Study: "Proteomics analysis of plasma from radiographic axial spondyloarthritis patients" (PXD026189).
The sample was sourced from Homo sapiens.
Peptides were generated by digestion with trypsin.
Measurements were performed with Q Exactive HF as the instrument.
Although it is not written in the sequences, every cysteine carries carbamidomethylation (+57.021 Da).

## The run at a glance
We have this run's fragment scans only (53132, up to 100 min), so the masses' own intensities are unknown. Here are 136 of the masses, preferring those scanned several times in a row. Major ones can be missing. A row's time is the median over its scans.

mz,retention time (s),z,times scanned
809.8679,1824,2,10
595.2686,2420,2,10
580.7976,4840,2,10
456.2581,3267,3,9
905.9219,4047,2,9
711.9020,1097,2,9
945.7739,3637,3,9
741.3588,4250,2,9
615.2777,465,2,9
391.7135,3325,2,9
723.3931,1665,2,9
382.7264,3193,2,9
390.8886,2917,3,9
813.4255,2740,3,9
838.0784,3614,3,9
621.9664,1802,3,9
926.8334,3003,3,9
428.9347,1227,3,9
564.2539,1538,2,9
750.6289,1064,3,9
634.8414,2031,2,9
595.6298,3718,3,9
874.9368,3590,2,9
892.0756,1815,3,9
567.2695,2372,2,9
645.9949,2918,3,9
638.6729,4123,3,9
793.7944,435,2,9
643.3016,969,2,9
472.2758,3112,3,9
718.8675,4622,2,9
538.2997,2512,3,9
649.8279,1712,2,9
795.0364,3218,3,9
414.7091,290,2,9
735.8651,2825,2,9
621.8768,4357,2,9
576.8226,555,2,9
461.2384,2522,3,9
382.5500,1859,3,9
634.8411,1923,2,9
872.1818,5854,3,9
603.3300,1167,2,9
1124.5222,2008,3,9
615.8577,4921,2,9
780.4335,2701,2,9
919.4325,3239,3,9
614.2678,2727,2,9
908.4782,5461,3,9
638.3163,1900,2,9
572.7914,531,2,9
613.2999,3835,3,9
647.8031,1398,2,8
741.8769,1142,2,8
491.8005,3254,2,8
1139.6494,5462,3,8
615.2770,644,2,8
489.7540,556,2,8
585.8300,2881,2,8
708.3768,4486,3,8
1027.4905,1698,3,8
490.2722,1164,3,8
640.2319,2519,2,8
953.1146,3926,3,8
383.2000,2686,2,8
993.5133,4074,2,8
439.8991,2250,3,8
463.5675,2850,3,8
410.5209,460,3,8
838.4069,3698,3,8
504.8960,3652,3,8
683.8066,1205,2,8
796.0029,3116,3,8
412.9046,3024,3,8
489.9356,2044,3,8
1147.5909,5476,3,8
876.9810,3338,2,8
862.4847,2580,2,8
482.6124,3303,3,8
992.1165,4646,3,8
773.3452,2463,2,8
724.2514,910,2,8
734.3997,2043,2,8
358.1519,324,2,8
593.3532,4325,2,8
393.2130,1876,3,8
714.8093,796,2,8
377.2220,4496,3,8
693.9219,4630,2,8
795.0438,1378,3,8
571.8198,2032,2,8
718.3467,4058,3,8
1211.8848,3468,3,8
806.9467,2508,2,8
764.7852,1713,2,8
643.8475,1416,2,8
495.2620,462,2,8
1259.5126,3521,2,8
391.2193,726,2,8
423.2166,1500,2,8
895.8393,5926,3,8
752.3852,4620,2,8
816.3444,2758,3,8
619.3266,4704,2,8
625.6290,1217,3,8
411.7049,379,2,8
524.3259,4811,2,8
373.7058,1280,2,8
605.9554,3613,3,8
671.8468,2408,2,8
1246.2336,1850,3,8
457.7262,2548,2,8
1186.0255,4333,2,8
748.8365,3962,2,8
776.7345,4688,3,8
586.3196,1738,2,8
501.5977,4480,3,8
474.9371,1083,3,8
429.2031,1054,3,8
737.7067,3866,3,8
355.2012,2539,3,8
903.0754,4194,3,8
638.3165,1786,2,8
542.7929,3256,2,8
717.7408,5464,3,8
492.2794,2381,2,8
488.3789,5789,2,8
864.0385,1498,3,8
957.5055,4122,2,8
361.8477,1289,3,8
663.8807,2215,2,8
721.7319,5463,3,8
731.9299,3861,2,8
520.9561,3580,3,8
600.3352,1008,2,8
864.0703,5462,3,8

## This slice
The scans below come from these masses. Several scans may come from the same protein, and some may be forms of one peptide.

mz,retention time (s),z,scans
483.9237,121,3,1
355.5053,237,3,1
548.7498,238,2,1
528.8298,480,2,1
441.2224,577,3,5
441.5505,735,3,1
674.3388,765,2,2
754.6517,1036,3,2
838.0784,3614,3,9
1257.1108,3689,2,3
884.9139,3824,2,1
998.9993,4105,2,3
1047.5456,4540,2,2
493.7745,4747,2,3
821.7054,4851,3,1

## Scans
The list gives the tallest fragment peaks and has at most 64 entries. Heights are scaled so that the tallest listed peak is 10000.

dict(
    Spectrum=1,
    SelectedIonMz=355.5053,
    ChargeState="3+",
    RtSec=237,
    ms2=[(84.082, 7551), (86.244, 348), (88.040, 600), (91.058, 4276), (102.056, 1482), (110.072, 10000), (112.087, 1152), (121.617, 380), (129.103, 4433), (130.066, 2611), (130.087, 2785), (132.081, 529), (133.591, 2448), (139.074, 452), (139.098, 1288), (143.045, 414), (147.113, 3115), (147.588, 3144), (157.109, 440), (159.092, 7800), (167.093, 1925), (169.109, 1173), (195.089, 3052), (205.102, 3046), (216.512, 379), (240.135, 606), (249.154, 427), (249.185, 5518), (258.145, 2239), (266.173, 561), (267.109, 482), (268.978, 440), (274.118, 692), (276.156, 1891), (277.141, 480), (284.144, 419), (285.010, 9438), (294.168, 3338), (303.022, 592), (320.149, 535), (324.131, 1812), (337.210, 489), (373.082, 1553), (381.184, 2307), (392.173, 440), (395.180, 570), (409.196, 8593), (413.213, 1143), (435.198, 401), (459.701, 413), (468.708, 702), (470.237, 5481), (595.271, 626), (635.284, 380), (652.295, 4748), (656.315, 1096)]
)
Match: RHDWGHEK 0.99
Annotation: y1 at 147.11, y2 at 276.16, y3 at 413.21, y4 at 470.24, y5 at 656.32, b2 at 294.17, b2++ at 147.59, b3 at 409.20, b3++ at 205.10, b4 at 595.27, b5 at 652.30, b6++ at 395.18, b7++ at 459.70, y1-H2O at 129.10, y1-NH3 at 130.09, y2-H2O at 258.15, y2-NH3++ at 130.07, y5-NH3++ at 320.15, b2-NH3 at 277.14, b2-NH3++ at 139.07, b3-NH3 at 392.17, a2 at 266.17, int GH-CO at 167.09, int GH at 195.09, int HE at 267.11, int GHE at 324.13, imm(K-NH3) at 84.08, imm(D) at 88.04, imm(E) at 102.06, imm(H) at 110.07, imm(R-NH3) at 112.09, imm(W) at 159.09

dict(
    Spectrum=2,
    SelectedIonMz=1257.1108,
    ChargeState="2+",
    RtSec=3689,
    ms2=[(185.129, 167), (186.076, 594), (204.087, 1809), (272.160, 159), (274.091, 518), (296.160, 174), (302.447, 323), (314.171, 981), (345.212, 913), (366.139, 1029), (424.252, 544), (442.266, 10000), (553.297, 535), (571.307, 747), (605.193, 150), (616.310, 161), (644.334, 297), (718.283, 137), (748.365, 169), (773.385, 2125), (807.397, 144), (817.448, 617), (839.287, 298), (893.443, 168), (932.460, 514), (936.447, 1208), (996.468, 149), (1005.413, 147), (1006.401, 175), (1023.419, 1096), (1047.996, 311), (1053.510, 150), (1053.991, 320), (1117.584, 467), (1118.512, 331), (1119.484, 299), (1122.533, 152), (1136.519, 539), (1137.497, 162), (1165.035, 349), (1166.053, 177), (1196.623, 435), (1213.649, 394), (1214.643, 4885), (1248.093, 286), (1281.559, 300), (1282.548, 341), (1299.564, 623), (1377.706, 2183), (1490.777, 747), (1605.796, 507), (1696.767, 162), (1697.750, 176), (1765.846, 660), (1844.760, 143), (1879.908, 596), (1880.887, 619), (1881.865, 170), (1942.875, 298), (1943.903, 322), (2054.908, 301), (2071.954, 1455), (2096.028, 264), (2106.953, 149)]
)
Match: IASFSQNCDIYPGKDFVQ(+0.98)PPTK 0.99
Annotation: y3 at 345.21, y4 at 442.27, y5 at 571.31, y7 at 817.45, y8 at 932.46, y10 at 1117.58, y11 at 1214.64, y12 at 1377.71, y13 at 1490.78, y14 at 1605.80, y15 at 1765.85, y16 at 1879.91, y18++ at 1048.00, y20++ at 1165.04, b2 at 185.13, b3 at 272.16, b7 at 748.37, b9 at 1023.42, b10 at 1136.52, b11 at 1299.56, b15 at 1696.77, b17 at 1942.88, b18 at 2071.95, y4-H2O at 424.25, y5-H2O at 553.30, y11-H2O at 1196.62, b6-H2O at 616.31, b9-H2O at 1005.41, b9-NH3 at 1006.40, b10-H2O at 1118.51, b10-NH3 at 1119.48, b11-H2O at 1281.56, b11-NH3 at 1282.55, b18-NH3 at 2054.91, precursor-H2O++ at 1248.09, int PPT at 296.16

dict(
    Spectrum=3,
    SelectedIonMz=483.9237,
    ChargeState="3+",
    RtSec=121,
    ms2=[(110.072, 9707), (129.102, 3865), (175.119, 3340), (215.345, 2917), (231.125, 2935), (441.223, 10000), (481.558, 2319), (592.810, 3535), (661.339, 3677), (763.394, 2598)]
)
Match: KHNLGHGHKHER 0.90
Annotation: y1 at 175.12, y3 at 441.22, y6 at 763.39, y10++ at 592.81, y11++ at 661.34, imm(H) at 110.07

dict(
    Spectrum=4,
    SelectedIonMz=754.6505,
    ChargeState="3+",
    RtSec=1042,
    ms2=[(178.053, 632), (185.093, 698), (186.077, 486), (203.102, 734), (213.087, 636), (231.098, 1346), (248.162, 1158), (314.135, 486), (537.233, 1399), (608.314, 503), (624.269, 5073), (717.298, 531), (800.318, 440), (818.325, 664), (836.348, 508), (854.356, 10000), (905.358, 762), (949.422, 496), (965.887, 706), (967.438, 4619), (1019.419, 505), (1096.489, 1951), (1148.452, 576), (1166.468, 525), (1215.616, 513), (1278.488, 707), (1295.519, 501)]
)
Match: ETTCSKESNEELTESCETK 0.99
Annotation: y2 at 248.16, y4 at 537.23, y5 at 624.27, y7 at 854.36, y8 at 967.44, y9 at 1096.49, b2 at 231.10, b7 at 836.35, b10 at 1166.47, b11 at 1295.52, y8-H2O at 949.42, b2-H2O at 213.09, b3-H2O at 314.14, b7-H2O at 818.33, b8-H2O at 905.36, b9-H2O at 1019.42, b10-H2O at 1148.45, b11-NH3 at 1278.49, a2 at 203.10

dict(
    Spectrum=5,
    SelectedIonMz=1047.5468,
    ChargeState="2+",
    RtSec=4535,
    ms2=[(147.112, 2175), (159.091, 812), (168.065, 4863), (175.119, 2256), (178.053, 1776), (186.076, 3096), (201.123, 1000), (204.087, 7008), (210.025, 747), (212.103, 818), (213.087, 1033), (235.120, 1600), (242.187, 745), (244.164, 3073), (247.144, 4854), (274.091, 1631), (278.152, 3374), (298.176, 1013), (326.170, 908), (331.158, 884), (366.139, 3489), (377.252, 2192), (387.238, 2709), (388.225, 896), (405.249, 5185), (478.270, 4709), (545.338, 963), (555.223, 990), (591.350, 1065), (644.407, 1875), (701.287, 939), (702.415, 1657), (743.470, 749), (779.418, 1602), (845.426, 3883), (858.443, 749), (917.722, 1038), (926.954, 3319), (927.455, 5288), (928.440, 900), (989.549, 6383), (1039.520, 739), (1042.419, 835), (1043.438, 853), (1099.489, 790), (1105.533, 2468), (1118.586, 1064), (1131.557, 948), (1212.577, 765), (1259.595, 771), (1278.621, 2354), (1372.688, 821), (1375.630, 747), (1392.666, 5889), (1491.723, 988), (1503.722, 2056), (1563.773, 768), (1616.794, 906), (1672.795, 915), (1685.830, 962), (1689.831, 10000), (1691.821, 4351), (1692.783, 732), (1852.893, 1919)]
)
Match: KIYPTVNCQ(+0.98)PLGMISLMK 0.99
Annotation: y1 at 147.11, y2 at 278.15, y4 at 478.27, y5 at 591.35, y7 at 779.42, y9 at 989.55, y10 at 1118.59, y11 at 1278.62, y12 at 1392.67, y13 at 1491.72, y15 at 1689.83, y15++ at 845.43, y16 at 1852.89, y16++ at 926.95, b2 at 242.19, b3 at 405.25, b6 at 702.42, b9 at 1105.53, b12 at 1372.69, b13 at 1503.72, b14 at 1616.79, y12-NH3 at 1375.63, y15-NH3 at 1672.80, b3-H2O at 387.24, b3-NH3 at 388.23, b15-H2O at 1685.83, a3 at 377.25, int TV at 201.12, int PTV at 298.18, int PTVNCQ(+0.98) at 701.29, y16++ isotope at 927.46

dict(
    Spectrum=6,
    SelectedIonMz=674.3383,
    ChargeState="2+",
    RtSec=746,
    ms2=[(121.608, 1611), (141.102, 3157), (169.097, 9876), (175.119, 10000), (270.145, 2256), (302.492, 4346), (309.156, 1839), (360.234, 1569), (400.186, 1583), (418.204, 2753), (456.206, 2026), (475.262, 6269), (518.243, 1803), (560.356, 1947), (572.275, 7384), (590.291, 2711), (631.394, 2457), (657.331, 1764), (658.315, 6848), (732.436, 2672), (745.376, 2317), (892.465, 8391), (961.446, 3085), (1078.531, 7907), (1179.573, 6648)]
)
Match: (+26.02)-AATGECTATVGKR 0.85; alternatively something else 0.15
Annotation: y1 at 175.12, y3 at 360.23, y5 at 560.36, y6 at 631.39, y7 at 732.44, y8 at 892.47, y10 at 1078.53, y11 at 1179.57, y11++ at 590.29, b2 at 169.10, b3 at 270.15, b5 at 456.21, b4-H2O at 309.16, a2 at 141.10

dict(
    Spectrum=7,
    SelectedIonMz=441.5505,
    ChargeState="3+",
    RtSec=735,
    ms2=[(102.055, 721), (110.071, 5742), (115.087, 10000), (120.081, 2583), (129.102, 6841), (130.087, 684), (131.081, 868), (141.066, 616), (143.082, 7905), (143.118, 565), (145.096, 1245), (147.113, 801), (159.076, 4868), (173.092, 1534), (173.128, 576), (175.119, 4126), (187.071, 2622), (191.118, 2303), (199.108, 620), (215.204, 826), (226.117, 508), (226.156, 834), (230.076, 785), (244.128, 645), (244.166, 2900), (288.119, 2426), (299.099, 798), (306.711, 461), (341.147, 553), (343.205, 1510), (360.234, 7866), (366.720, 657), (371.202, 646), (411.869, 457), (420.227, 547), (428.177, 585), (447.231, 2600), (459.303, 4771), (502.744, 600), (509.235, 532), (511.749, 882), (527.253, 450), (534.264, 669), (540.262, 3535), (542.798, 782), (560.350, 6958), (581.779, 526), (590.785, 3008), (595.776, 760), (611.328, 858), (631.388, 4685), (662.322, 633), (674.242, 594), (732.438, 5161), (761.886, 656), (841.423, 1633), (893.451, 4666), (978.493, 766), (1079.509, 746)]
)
Match: not identified

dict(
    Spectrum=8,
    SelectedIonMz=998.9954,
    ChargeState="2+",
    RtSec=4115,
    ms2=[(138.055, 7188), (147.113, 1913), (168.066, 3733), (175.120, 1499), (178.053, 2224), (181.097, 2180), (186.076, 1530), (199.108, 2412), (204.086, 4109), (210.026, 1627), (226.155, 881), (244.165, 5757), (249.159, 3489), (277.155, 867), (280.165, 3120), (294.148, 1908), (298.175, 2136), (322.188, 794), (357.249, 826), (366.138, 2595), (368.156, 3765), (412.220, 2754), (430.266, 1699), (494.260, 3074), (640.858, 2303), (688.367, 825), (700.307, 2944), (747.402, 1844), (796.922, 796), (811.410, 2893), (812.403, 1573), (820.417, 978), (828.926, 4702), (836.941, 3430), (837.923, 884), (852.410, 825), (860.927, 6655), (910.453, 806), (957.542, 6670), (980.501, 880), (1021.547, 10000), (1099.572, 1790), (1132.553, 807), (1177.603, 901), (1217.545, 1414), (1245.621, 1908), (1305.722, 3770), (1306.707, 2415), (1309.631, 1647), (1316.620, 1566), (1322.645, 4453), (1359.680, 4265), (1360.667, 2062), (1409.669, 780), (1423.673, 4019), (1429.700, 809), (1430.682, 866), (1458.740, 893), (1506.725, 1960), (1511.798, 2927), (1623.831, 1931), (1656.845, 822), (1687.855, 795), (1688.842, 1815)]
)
Match: IYPTVNCQPLGM(+15.99)ISLM(+15.99)K 0.99
Annotation: y1 at 147.11, y2 at 294.15, y4 at 494.26, y7 at 811.41, y9 at 1021.55, y11 at 1309.63, y12 at 1423.67, y14++ at 812.40, y15++ at 860.93, b2 at 277.16, b6 at 688.37, y4-CH4SO at 430.27, y9-CH4SO at 957.54, y12-CH4SO at 1359.68, y13-CH4SO at 1458.74, y15-CH4SO at 1656.85, y15-CH4SO++ at 828.93, y15-NH3++ at 852.41, a2 at 249.16, int PTV-H2O at 280.17, int PTV at 298.18, int PTVN at 412.22, int PTVNCQ at 700.31

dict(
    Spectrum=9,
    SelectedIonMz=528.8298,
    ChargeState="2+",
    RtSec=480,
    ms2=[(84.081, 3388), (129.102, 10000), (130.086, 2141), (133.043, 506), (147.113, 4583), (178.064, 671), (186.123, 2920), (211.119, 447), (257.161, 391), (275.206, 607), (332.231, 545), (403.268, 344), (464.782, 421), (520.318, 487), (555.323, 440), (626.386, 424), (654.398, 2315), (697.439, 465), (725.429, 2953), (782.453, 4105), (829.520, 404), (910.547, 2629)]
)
Match: ARVQ(+0.98)VVAGKK 0.95
Annotation: y1 at 147.11, y2 at 275.21, y3 at 332.23, y4 at 403.27, y8 at 829.52, b5 at 555.32, b6 at 654.40, b7 at 725.43, b8 at 782.45, b9 at 910.55, y1-H2O at 129.10, y1-NH3 at 130.09, b2-NH3 at 211.12, a7 at 697.44, precursor-NH3++ at 520.32, int GK at 186.12, int AGK at 257.16, imm(K-NH3) at 84.08

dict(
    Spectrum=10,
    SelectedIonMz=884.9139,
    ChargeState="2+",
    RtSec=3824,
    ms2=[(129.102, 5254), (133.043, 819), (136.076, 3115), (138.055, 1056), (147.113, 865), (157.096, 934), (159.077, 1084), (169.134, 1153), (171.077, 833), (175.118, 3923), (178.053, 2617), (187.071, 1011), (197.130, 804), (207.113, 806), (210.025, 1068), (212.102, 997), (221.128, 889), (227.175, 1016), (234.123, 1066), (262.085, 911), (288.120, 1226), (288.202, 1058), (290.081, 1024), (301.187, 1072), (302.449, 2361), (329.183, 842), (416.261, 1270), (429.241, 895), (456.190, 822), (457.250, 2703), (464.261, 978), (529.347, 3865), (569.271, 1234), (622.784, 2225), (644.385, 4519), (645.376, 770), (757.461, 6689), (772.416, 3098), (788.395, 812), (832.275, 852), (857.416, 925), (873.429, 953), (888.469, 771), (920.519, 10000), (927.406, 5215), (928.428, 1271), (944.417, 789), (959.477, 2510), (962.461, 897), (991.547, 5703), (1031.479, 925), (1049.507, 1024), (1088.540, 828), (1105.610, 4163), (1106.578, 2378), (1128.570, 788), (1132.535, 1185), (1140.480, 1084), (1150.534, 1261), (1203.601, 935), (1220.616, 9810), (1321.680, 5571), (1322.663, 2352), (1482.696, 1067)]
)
Match: TGECTDNAYIDIQLR 0.99
Annotation: y1 at 175.12, y2 at 288.20, y3 at 416.26, y4 at 529.35, y5 at 644.39, y6 at 757.46, y7 at 920.52, y8 at 991.55, y9 at 1105.61, y10 at 1220.62, y11 at 1321.68, b2 at 159.08, b3 at 288.12, y10-NH3 at 1203.60, b8-NH3 at 832.28, int GE at 187.07, int CT at 262.09, int EC at 290.08, imm(C(cam)) at 133.04, imm(Y) at 136.08

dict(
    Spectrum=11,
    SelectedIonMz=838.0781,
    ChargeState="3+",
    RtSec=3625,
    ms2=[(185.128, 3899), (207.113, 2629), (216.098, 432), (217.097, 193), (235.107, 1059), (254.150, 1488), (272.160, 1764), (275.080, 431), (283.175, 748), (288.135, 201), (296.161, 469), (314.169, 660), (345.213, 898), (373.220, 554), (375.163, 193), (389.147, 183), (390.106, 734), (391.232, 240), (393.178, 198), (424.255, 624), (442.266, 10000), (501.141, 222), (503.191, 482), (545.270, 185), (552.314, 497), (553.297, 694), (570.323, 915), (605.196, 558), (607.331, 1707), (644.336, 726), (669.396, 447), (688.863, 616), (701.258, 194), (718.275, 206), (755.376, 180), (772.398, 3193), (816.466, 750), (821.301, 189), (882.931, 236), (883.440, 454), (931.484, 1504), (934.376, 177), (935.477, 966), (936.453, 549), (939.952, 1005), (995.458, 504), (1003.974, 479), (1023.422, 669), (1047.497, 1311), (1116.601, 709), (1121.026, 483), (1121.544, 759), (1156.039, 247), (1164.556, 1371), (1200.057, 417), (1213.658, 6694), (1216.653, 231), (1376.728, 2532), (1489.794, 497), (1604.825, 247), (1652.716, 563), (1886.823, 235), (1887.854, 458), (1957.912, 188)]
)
Relative to scan 2, the neutral mass is about 0.99 Da lighter. Shared peaks include scan 2's b2, b3, b9, y3 and y4. Shifted by that mass: scan 2's y5 to 570.32, y7 to 816.47, y8 to 931.48, y10 to 1116.60, y11 to 1213.66.
Match: IASFSQNCDIYPGKDFVQPPTK 0.99
Annotation: y3 at 345.21, y4 at 442.27, y5 at 570.32, y6 at 669.40, y7 at 816.47, y8 at 931.48, y10 at 1116.60, y11 at 1213.66, y11++ at 607.33, y12 at 1376.73, y12++ at 688.86, y13 at 1489.79, y14 at 1604.83, y15++ at 882.93, y16++ at 939.95, y17++ at 1003.97, y18++ at 1047.50, y19++ at 1121.03, y20++ at 1164.56, y21++ at 1200.06, b2 at 185.13, b3 at 272.16, b9 at 1023.42, y4-H2O at 424.26, y5-H2O at 552.31, y5-NH3 at 553.30, y17-NH3++ at 995.46, y20-NH3++ at 1156.04, b3-H2O at 254.15, int SF-CO at 207.11, int SQ at 216.10, int SF-H2O at 217.10, int SF at 235.11, int NC at 275.08, int PGK at 283.18, int PPT at 296.16, int CDI at 389.15, int NCD at 390.11, int ASFS at 393.18, int NCDI at 503.19, int PGKDF at 545.27, int PGKDFV at 644.34, y15++ isotope at 883.44

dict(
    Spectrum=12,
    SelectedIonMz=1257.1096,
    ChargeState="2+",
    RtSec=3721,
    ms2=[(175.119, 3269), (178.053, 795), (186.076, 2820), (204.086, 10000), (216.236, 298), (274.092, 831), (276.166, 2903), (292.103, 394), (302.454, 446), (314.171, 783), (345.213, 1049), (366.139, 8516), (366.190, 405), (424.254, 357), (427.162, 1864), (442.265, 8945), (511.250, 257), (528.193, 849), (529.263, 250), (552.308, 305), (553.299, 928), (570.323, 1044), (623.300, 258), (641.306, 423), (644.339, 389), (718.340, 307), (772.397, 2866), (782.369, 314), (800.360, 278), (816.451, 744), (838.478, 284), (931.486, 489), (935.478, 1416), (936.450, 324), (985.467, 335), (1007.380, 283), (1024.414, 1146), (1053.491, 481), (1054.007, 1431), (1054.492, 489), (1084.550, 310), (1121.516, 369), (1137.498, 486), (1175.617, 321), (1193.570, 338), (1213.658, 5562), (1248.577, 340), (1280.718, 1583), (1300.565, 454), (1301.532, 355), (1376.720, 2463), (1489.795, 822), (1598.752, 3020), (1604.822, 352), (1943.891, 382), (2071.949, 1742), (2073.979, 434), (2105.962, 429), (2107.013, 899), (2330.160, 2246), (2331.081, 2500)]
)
Same precursor as scan 2. A modification may sit on another residue here, which would move the fragments between the two sites. The peaks in common include scan 2's b18, y3 and y4.
Match: IASFSQ(+0.98)NCDIYPGKDFVQPPTK 0.65; alternatively IASFSQN(+0.98)CDIYPGKDFVQPPTK 0.20; alternatively something else 0.15
These differ only in where the modification sits.
Annotation under the best match: y3 at 345.21, y4 at 442.27, y5 at 570.32, y7 at 816.45, y8 at 931.49, y11 at 1213.66, y12 at 1376.72, y13 at 1489.80, y14 at 1604.82, y19++ at 1121.52, b9 at 1024.41, b10 at 1137.50, b11 at 1300.57, b17 at 1943.89, b18 at 2071.95, y4-H2O at 424.25, y5-H2O at 552.31, y5-NH3 at 553.30, b9-NH3 at 1007.38, precursor-NH3++ at 1248.58, int PGKDFV at 644.34

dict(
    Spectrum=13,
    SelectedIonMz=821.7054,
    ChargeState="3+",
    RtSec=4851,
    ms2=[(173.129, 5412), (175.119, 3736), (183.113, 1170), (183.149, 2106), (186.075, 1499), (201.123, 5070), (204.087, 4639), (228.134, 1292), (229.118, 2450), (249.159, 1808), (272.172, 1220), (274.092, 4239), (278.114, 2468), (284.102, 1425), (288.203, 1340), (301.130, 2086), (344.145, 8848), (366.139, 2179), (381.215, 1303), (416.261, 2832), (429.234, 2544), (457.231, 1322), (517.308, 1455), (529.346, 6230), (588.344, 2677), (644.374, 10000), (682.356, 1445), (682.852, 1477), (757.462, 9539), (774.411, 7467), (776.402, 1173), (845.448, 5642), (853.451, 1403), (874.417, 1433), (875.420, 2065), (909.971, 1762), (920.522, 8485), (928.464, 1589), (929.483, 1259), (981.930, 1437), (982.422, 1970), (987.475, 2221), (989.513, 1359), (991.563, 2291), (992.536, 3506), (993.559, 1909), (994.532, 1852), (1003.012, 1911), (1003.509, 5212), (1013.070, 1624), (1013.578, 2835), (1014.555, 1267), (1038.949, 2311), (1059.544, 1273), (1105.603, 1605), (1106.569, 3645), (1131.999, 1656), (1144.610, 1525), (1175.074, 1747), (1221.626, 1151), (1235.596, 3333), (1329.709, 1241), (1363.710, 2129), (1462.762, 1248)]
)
Compared with scan 10, the neutral mass is about 694.28 Da heavier. The peaks in common include that scan's y2, y3, y4, y5, y6, y7, y8 and y9.
Match: SLWNGDTGECTDNAYIDIQLR, carrying a sodium ion in place of a proton (+21.982 Da) at an undetermined site 0.90
Annotation: y1 at 175.12, y2 at 288.20, y3 at 416.26, y4 at 529.35, y5 at 644.37, y6 at 757.46, y7 at 920.52, y8 at 991.56, y9 at 1105.60, y17++ at 981.93, y18++ at 1038.95, y19++ at 1132.00, b2 at 201.12, b2-H2O at 183.11, a2 at 173.13

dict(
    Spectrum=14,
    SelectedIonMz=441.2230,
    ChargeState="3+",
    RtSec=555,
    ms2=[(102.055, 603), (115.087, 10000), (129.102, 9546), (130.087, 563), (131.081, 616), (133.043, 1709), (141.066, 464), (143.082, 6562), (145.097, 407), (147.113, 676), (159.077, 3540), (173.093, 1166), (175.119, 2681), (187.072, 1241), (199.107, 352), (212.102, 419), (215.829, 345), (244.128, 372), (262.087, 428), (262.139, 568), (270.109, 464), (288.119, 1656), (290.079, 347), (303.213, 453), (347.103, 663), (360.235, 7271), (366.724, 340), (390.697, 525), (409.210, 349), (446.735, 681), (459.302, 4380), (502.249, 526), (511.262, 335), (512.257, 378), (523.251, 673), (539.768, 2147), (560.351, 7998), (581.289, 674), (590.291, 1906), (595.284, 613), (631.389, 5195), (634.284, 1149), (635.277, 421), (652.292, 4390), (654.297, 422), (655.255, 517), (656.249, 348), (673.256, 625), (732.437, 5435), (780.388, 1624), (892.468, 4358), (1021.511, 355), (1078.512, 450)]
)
Against scan 6, the neutral mass is about 26.01 Da lighter. Recurring here: scan 6's y1, y3, y5, y6, y7, y8 and y11++. Shifted by that mass: that scan's b2 to 143.08, b3 to 244.13.
Match: AATGECTATVGKR 0.99
Annotation: y1 at 175.12, y2 at 303.21, y3 at 360.24, y4 at 459.30, y5 at 560.35, y6 at 631.39, y7 at 732.44, y7++ at 366.72, y8 at 892.47, y8++ at 446.74, y9 at 1021.51, y9++ at 511.26, y10++ at 539.77, y11++ at 590.29, b2 at 143.08, b3 at 244.13, y9-H2O++ at 502.25, y11-H2O++ at 581.29, b7-H2O at 673.26, a2 at 115.09, int TG-CO at 131.08, int TG-H2O at 141.07, int AT-CO at 145.10, int TG at 159.08, int AT at 173.09, int GE at 187.07, int CT at 262.09, int TGE-H2O at 270.11, int TGE at 288.12, int EC at 290.08, int GEC at 347.10, imm(E) at 102.06, imm(C(cam)) at 133.04
Probable co-eluting peptide: VKENFDK (2+), giving y1 at 147.11, y2 at 262.14, y3 at 409.21, y4 at 523.25, y5 at 652.29, y6 at 780.39

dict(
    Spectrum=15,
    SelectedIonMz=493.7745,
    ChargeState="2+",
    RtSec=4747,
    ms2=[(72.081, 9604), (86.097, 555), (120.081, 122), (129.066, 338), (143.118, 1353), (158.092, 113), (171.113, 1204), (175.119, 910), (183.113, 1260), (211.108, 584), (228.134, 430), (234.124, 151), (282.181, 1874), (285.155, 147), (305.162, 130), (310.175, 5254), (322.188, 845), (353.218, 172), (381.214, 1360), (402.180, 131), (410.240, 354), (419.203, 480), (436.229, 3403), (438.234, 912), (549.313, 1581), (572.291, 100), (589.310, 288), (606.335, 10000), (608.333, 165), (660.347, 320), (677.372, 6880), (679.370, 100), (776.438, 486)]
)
Match: (-17.03)-QVVAGLNFR 0.99
Annotation: y1 at 175.12, y2 at 322.19, y3 at 436.23, y4 at 549.31, y5 at 606.34, y6 at 677.37, y7 at 776.44, b2 at 211.11, b3 at 310.18, b4 at 381.21, b5 at 438.23, y1-NH3 at 158.09, y2-NH3 at 305.16, y3-NH3 at 419.20, y5-NH3 at 589.31, y6-NH3 at 660.35, a2 at 183.11, a3 at 282.18, a4 at 353.22, a5 at 410.24, int AG at 129.07, int VA-CO at 143.12, int VA at 171.11, int LN at 228.13, int GLN at 285.16, imm(V) at 72.08, imm(L/I) at 86.10, imm(F) at 120.08

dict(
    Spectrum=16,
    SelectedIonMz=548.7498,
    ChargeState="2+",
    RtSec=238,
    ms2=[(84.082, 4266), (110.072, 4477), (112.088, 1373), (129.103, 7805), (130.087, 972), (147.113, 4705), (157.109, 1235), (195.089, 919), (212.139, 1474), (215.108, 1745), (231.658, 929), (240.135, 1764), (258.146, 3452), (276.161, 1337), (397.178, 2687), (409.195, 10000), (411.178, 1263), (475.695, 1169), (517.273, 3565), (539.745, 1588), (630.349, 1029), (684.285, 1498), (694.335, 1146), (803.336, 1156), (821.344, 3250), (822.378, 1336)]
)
Against scan 1, this peptide measures about 31.99 Da heavier. Shared peaks include that scan's b3 and y1. Shifted by that mass, divided by the ion's charge: scan 1's b5 to 684.29, b6++ to 411.18, b7++ to 475.70.
Match: RHDW(+31.99)GHEK 0.90
Annotation: y1 at 147.11, y6 at 803.34, b3 at 409.20, b5 at 684.29, b6 at 821.34, b6++ at 411.18, b7++ at 475.70, y1-H2O at 129.10, y1-NH3 at 130.09, y2-H2O at 258.15, b2-H2O at 276.16, precursor-H2O++ at 539.75, int GH at 195.09, imm(K-NH3) at 84.08, imm(H) at 110.07, imm(R-NH3) at 112.09

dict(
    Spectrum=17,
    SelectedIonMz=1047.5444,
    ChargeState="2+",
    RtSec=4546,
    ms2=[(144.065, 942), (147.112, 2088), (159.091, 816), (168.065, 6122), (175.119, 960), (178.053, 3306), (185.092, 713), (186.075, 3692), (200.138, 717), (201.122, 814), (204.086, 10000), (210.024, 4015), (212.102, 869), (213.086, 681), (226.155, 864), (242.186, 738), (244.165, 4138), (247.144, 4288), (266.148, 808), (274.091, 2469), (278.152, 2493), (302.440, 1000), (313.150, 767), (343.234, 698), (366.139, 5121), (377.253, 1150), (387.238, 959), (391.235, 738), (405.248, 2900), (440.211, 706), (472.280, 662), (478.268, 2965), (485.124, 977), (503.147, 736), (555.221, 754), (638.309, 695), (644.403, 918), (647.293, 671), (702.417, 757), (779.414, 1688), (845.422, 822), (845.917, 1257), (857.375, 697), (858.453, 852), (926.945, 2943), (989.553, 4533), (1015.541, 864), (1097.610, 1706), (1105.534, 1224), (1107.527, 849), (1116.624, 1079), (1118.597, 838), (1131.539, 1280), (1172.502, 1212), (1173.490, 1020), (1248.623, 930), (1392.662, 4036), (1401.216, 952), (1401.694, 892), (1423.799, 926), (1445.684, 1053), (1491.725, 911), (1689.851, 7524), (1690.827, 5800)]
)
The same precursor as scan 5 and at about the same time. Recurring here: that scan's y7, y9, y10, y12, y13, y15, y15++ and y16++.
Match: KIYPTVNCQ(+0.98)PLGMISLMK 0.95
Annotation: y1 at 147.11, y2 at 278.15, y3 at 391.24, y4 at 478.27, y7 at 779.41, y9 at 989.55, y10 at 1118.60, y12 at 1392.66, y13 at 1491.73, y15 at 1689.85, y15++ at 845.42, y16++ at 926.95, b2 at 242.19, b3 at 405.25, b6 at 702.42, b9 at 1105.53, b3-H2O at 387.24, a3 at 377.25, y15++ isotope at 845.92

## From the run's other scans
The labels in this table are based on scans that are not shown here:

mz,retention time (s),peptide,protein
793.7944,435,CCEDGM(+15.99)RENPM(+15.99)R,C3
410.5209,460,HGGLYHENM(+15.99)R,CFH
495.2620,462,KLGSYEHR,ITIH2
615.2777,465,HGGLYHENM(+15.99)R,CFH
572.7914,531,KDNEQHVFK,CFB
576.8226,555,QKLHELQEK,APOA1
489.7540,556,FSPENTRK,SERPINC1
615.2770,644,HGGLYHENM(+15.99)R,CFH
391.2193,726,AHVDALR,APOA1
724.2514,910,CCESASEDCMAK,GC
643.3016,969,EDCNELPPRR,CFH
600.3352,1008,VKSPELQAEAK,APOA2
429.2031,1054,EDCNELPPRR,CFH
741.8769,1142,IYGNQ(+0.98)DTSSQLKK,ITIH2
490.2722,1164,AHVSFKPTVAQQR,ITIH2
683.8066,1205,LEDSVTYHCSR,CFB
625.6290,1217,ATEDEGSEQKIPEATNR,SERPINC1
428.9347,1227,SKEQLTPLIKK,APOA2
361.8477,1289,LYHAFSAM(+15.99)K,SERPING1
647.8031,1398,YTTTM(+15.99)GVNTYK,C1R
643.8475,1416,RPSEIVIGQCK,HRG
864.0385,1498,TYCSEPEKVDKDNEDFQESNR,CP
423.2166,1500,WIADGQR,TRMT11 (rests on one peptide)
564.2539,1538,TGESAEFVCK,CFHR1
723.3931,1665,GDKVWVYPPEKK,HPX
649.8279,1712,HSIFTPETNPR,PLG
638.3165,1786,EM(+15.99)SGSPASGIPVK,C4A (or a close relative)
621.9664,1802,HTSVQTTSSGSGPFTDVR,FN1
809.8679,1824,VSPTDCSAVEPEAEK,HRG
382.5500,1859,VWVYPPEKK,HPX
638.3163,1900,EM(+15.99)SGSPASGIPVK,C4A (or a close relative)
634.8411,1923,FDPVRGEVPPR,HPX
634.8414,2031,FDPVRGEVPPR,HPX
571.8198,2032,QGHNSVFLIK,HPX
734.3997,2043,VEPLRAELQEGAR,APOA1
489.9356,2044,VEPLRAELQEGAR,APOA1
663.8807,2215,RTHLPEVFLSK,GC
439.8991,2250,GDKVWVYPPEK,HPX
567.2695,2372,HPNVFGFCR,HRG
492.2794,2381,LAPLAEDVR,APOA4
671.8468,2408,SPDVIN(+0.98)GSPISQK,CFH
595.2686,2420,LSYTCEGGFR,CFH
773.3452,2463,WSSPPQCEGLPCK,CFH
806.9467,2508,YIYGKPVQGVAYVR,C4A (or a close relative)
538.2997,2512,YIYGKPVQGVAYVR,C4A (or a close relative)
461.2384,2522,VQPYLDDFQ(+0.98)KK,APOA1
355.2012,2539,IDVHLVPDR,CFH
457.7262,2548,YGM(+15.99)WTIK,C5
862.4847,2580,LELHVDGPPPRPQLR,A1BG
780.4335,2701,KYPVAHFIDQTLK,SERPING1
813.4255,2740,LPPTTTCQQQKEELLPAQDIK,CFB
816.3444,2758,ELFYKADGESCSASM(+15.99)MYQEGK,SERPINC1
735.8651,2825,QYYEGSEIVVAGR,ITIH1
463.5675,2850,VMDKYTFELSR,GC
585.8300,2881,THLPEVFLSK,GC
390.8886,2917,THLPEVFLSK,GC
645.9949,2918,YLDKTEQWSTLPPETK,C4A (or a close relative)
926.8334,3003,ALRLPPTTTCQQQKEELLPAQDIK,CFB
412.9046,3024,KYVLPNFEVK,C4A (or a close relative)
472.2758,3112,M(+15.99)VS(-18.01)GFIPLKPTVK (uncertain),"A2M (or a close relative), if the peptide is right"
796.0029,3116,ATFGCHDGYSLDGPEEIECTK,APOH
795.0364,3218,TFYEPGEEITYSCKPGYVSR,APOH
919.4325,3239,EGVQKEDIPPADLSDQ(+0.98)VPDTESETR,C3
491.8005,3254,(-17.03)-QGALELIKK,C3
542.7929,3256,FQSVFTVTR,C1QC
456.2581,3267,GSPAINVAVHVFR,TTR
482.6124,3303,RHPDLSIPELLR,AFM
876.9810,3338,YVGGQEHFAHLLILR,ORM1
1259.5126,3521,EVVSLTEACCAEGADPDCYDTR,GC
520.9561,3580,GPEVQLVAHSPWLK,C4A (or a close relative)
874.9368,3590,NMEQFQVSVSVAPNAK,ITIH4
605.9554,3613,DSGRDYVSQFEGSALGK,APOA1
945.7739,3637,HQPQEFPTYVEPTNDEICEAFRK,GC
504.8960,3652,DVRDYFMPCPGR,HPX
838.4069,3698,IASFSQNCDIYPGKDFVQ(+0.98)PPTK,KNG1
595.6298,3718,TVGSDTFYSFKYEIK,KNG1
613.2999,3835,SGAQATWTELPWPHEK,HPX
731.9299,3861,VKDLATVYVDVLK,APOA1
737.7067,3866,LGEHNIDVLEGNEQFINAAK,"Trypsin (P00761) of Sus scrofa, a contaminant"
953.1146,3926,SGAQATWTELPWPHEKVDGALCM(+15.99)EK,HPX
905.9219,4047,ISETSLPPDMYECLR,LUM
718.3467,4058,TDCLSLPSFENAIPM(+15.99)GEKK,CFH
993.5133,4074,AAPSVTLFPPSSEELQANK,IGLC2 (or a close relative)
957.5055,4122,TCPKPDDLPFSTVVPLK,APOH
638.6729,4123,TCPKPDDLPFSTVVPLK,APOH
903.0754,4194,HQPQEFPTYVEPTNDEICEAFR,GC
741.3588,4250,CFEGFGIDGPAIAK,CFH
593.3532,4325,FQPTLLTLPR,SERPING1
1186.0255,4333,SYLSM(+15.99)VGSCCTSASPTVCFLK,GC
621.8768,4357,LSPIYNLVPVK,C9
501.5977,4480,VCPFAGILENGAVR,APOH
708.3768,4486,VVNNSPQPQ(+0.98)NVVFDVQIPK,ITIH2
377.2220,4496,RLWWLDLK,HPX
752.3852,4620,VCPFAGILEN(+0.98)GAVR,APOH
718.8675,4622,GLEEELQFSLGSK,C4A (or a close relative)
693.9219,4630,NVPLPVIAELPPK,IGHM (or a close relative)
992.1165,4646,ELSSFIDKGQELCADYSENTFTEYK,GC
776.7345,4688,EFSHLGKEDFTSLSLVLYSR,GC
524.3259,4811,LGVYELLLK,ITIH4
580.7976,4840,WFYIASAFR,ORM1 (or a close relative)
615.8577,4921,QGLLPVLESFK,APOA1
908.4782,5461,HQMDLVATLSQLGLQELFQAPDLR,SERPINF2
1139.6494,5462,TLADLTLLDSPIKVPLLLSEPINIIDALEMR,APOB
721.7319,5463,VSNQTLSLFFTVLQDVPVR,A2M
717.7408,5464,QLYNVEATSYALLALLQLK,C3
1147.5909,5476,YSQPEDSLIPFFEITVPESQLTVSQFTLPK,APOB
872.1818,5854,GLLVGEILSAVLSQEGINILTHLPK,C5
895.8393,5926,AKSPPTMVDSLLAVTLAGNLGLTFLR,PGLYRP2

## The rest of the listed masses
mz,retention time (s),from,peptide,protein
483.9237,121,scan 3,KHNLGHGHKHER,KNG1
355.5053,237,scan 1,RHDWGHEK,KNG1
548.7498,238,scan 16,RHDW(+31.99)GHEK,KNG1
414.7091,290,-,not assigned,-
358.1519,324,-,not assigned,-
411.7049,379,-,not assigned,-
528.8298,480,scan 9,ARVQ(+0.98)VVAGKK,KNG1
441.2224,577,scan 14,AATGECTATVGKR,KNG1
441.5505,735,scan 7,not assigned,-
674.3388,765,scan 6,(+26.02)-AATGECTATVGKR,KNG1
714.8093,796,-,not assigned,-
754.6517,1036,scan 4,ETTCSKESNEELTESCETK,KNG1
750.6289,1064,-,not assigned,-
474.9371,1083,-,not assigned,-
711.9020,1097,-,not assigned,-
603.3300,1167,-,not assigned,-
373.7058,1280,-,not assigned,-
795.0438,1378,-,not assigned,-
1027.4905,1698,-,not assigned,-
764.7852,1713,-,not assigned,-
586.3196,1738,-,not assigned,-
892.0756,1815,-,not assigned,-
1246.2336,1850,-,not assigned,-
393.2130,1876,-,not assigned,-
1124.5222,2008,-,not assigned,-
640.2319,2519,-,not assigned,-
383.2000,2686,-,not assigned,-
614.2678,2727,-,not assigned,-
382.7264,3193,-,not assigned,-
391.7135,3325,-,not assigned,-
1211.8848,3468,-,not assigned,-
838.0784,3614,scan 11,IASFSQNCDIYPGKDFVQPPTK,KNG1
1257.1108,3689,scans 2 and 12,IASFSQNCDIYPGKDFVQ(+0.98)PPTK,KNG1
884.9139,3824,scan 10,TGECTDNAYIDIQLR,KNG1
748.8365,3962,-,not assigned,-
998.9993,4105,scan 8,IYPTVNCQPLGM(+15.99)ISLM(+15.99)K,KNG1
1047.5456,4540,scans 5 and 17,KIYPTVNCQ(+0.98)PLGMISLMK,KNG1
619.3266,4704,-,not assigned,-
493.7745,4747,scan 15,(-17.03)-QVVAGLNFR,KNG1
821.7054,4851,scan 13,SLWNGDTGECTDNAYIDIQLR + a sodium ion in place of a proton (+21.982 Da) (site open),KNG1
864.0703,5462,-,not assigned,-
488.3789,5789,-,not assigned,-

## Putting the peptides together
- Scans 1, 2, 3, 4, 5, 6, 8, 9, 10, 11, 12, 13, 14, 15, 16 and 17: 11 peptides of Kininogen-1 (KNG1, P01042). These scans cover residues 102-114, 188-196, 220-262, 307-316, 325-343, 363-380, 428-435 and 438-449 of its 644 residues.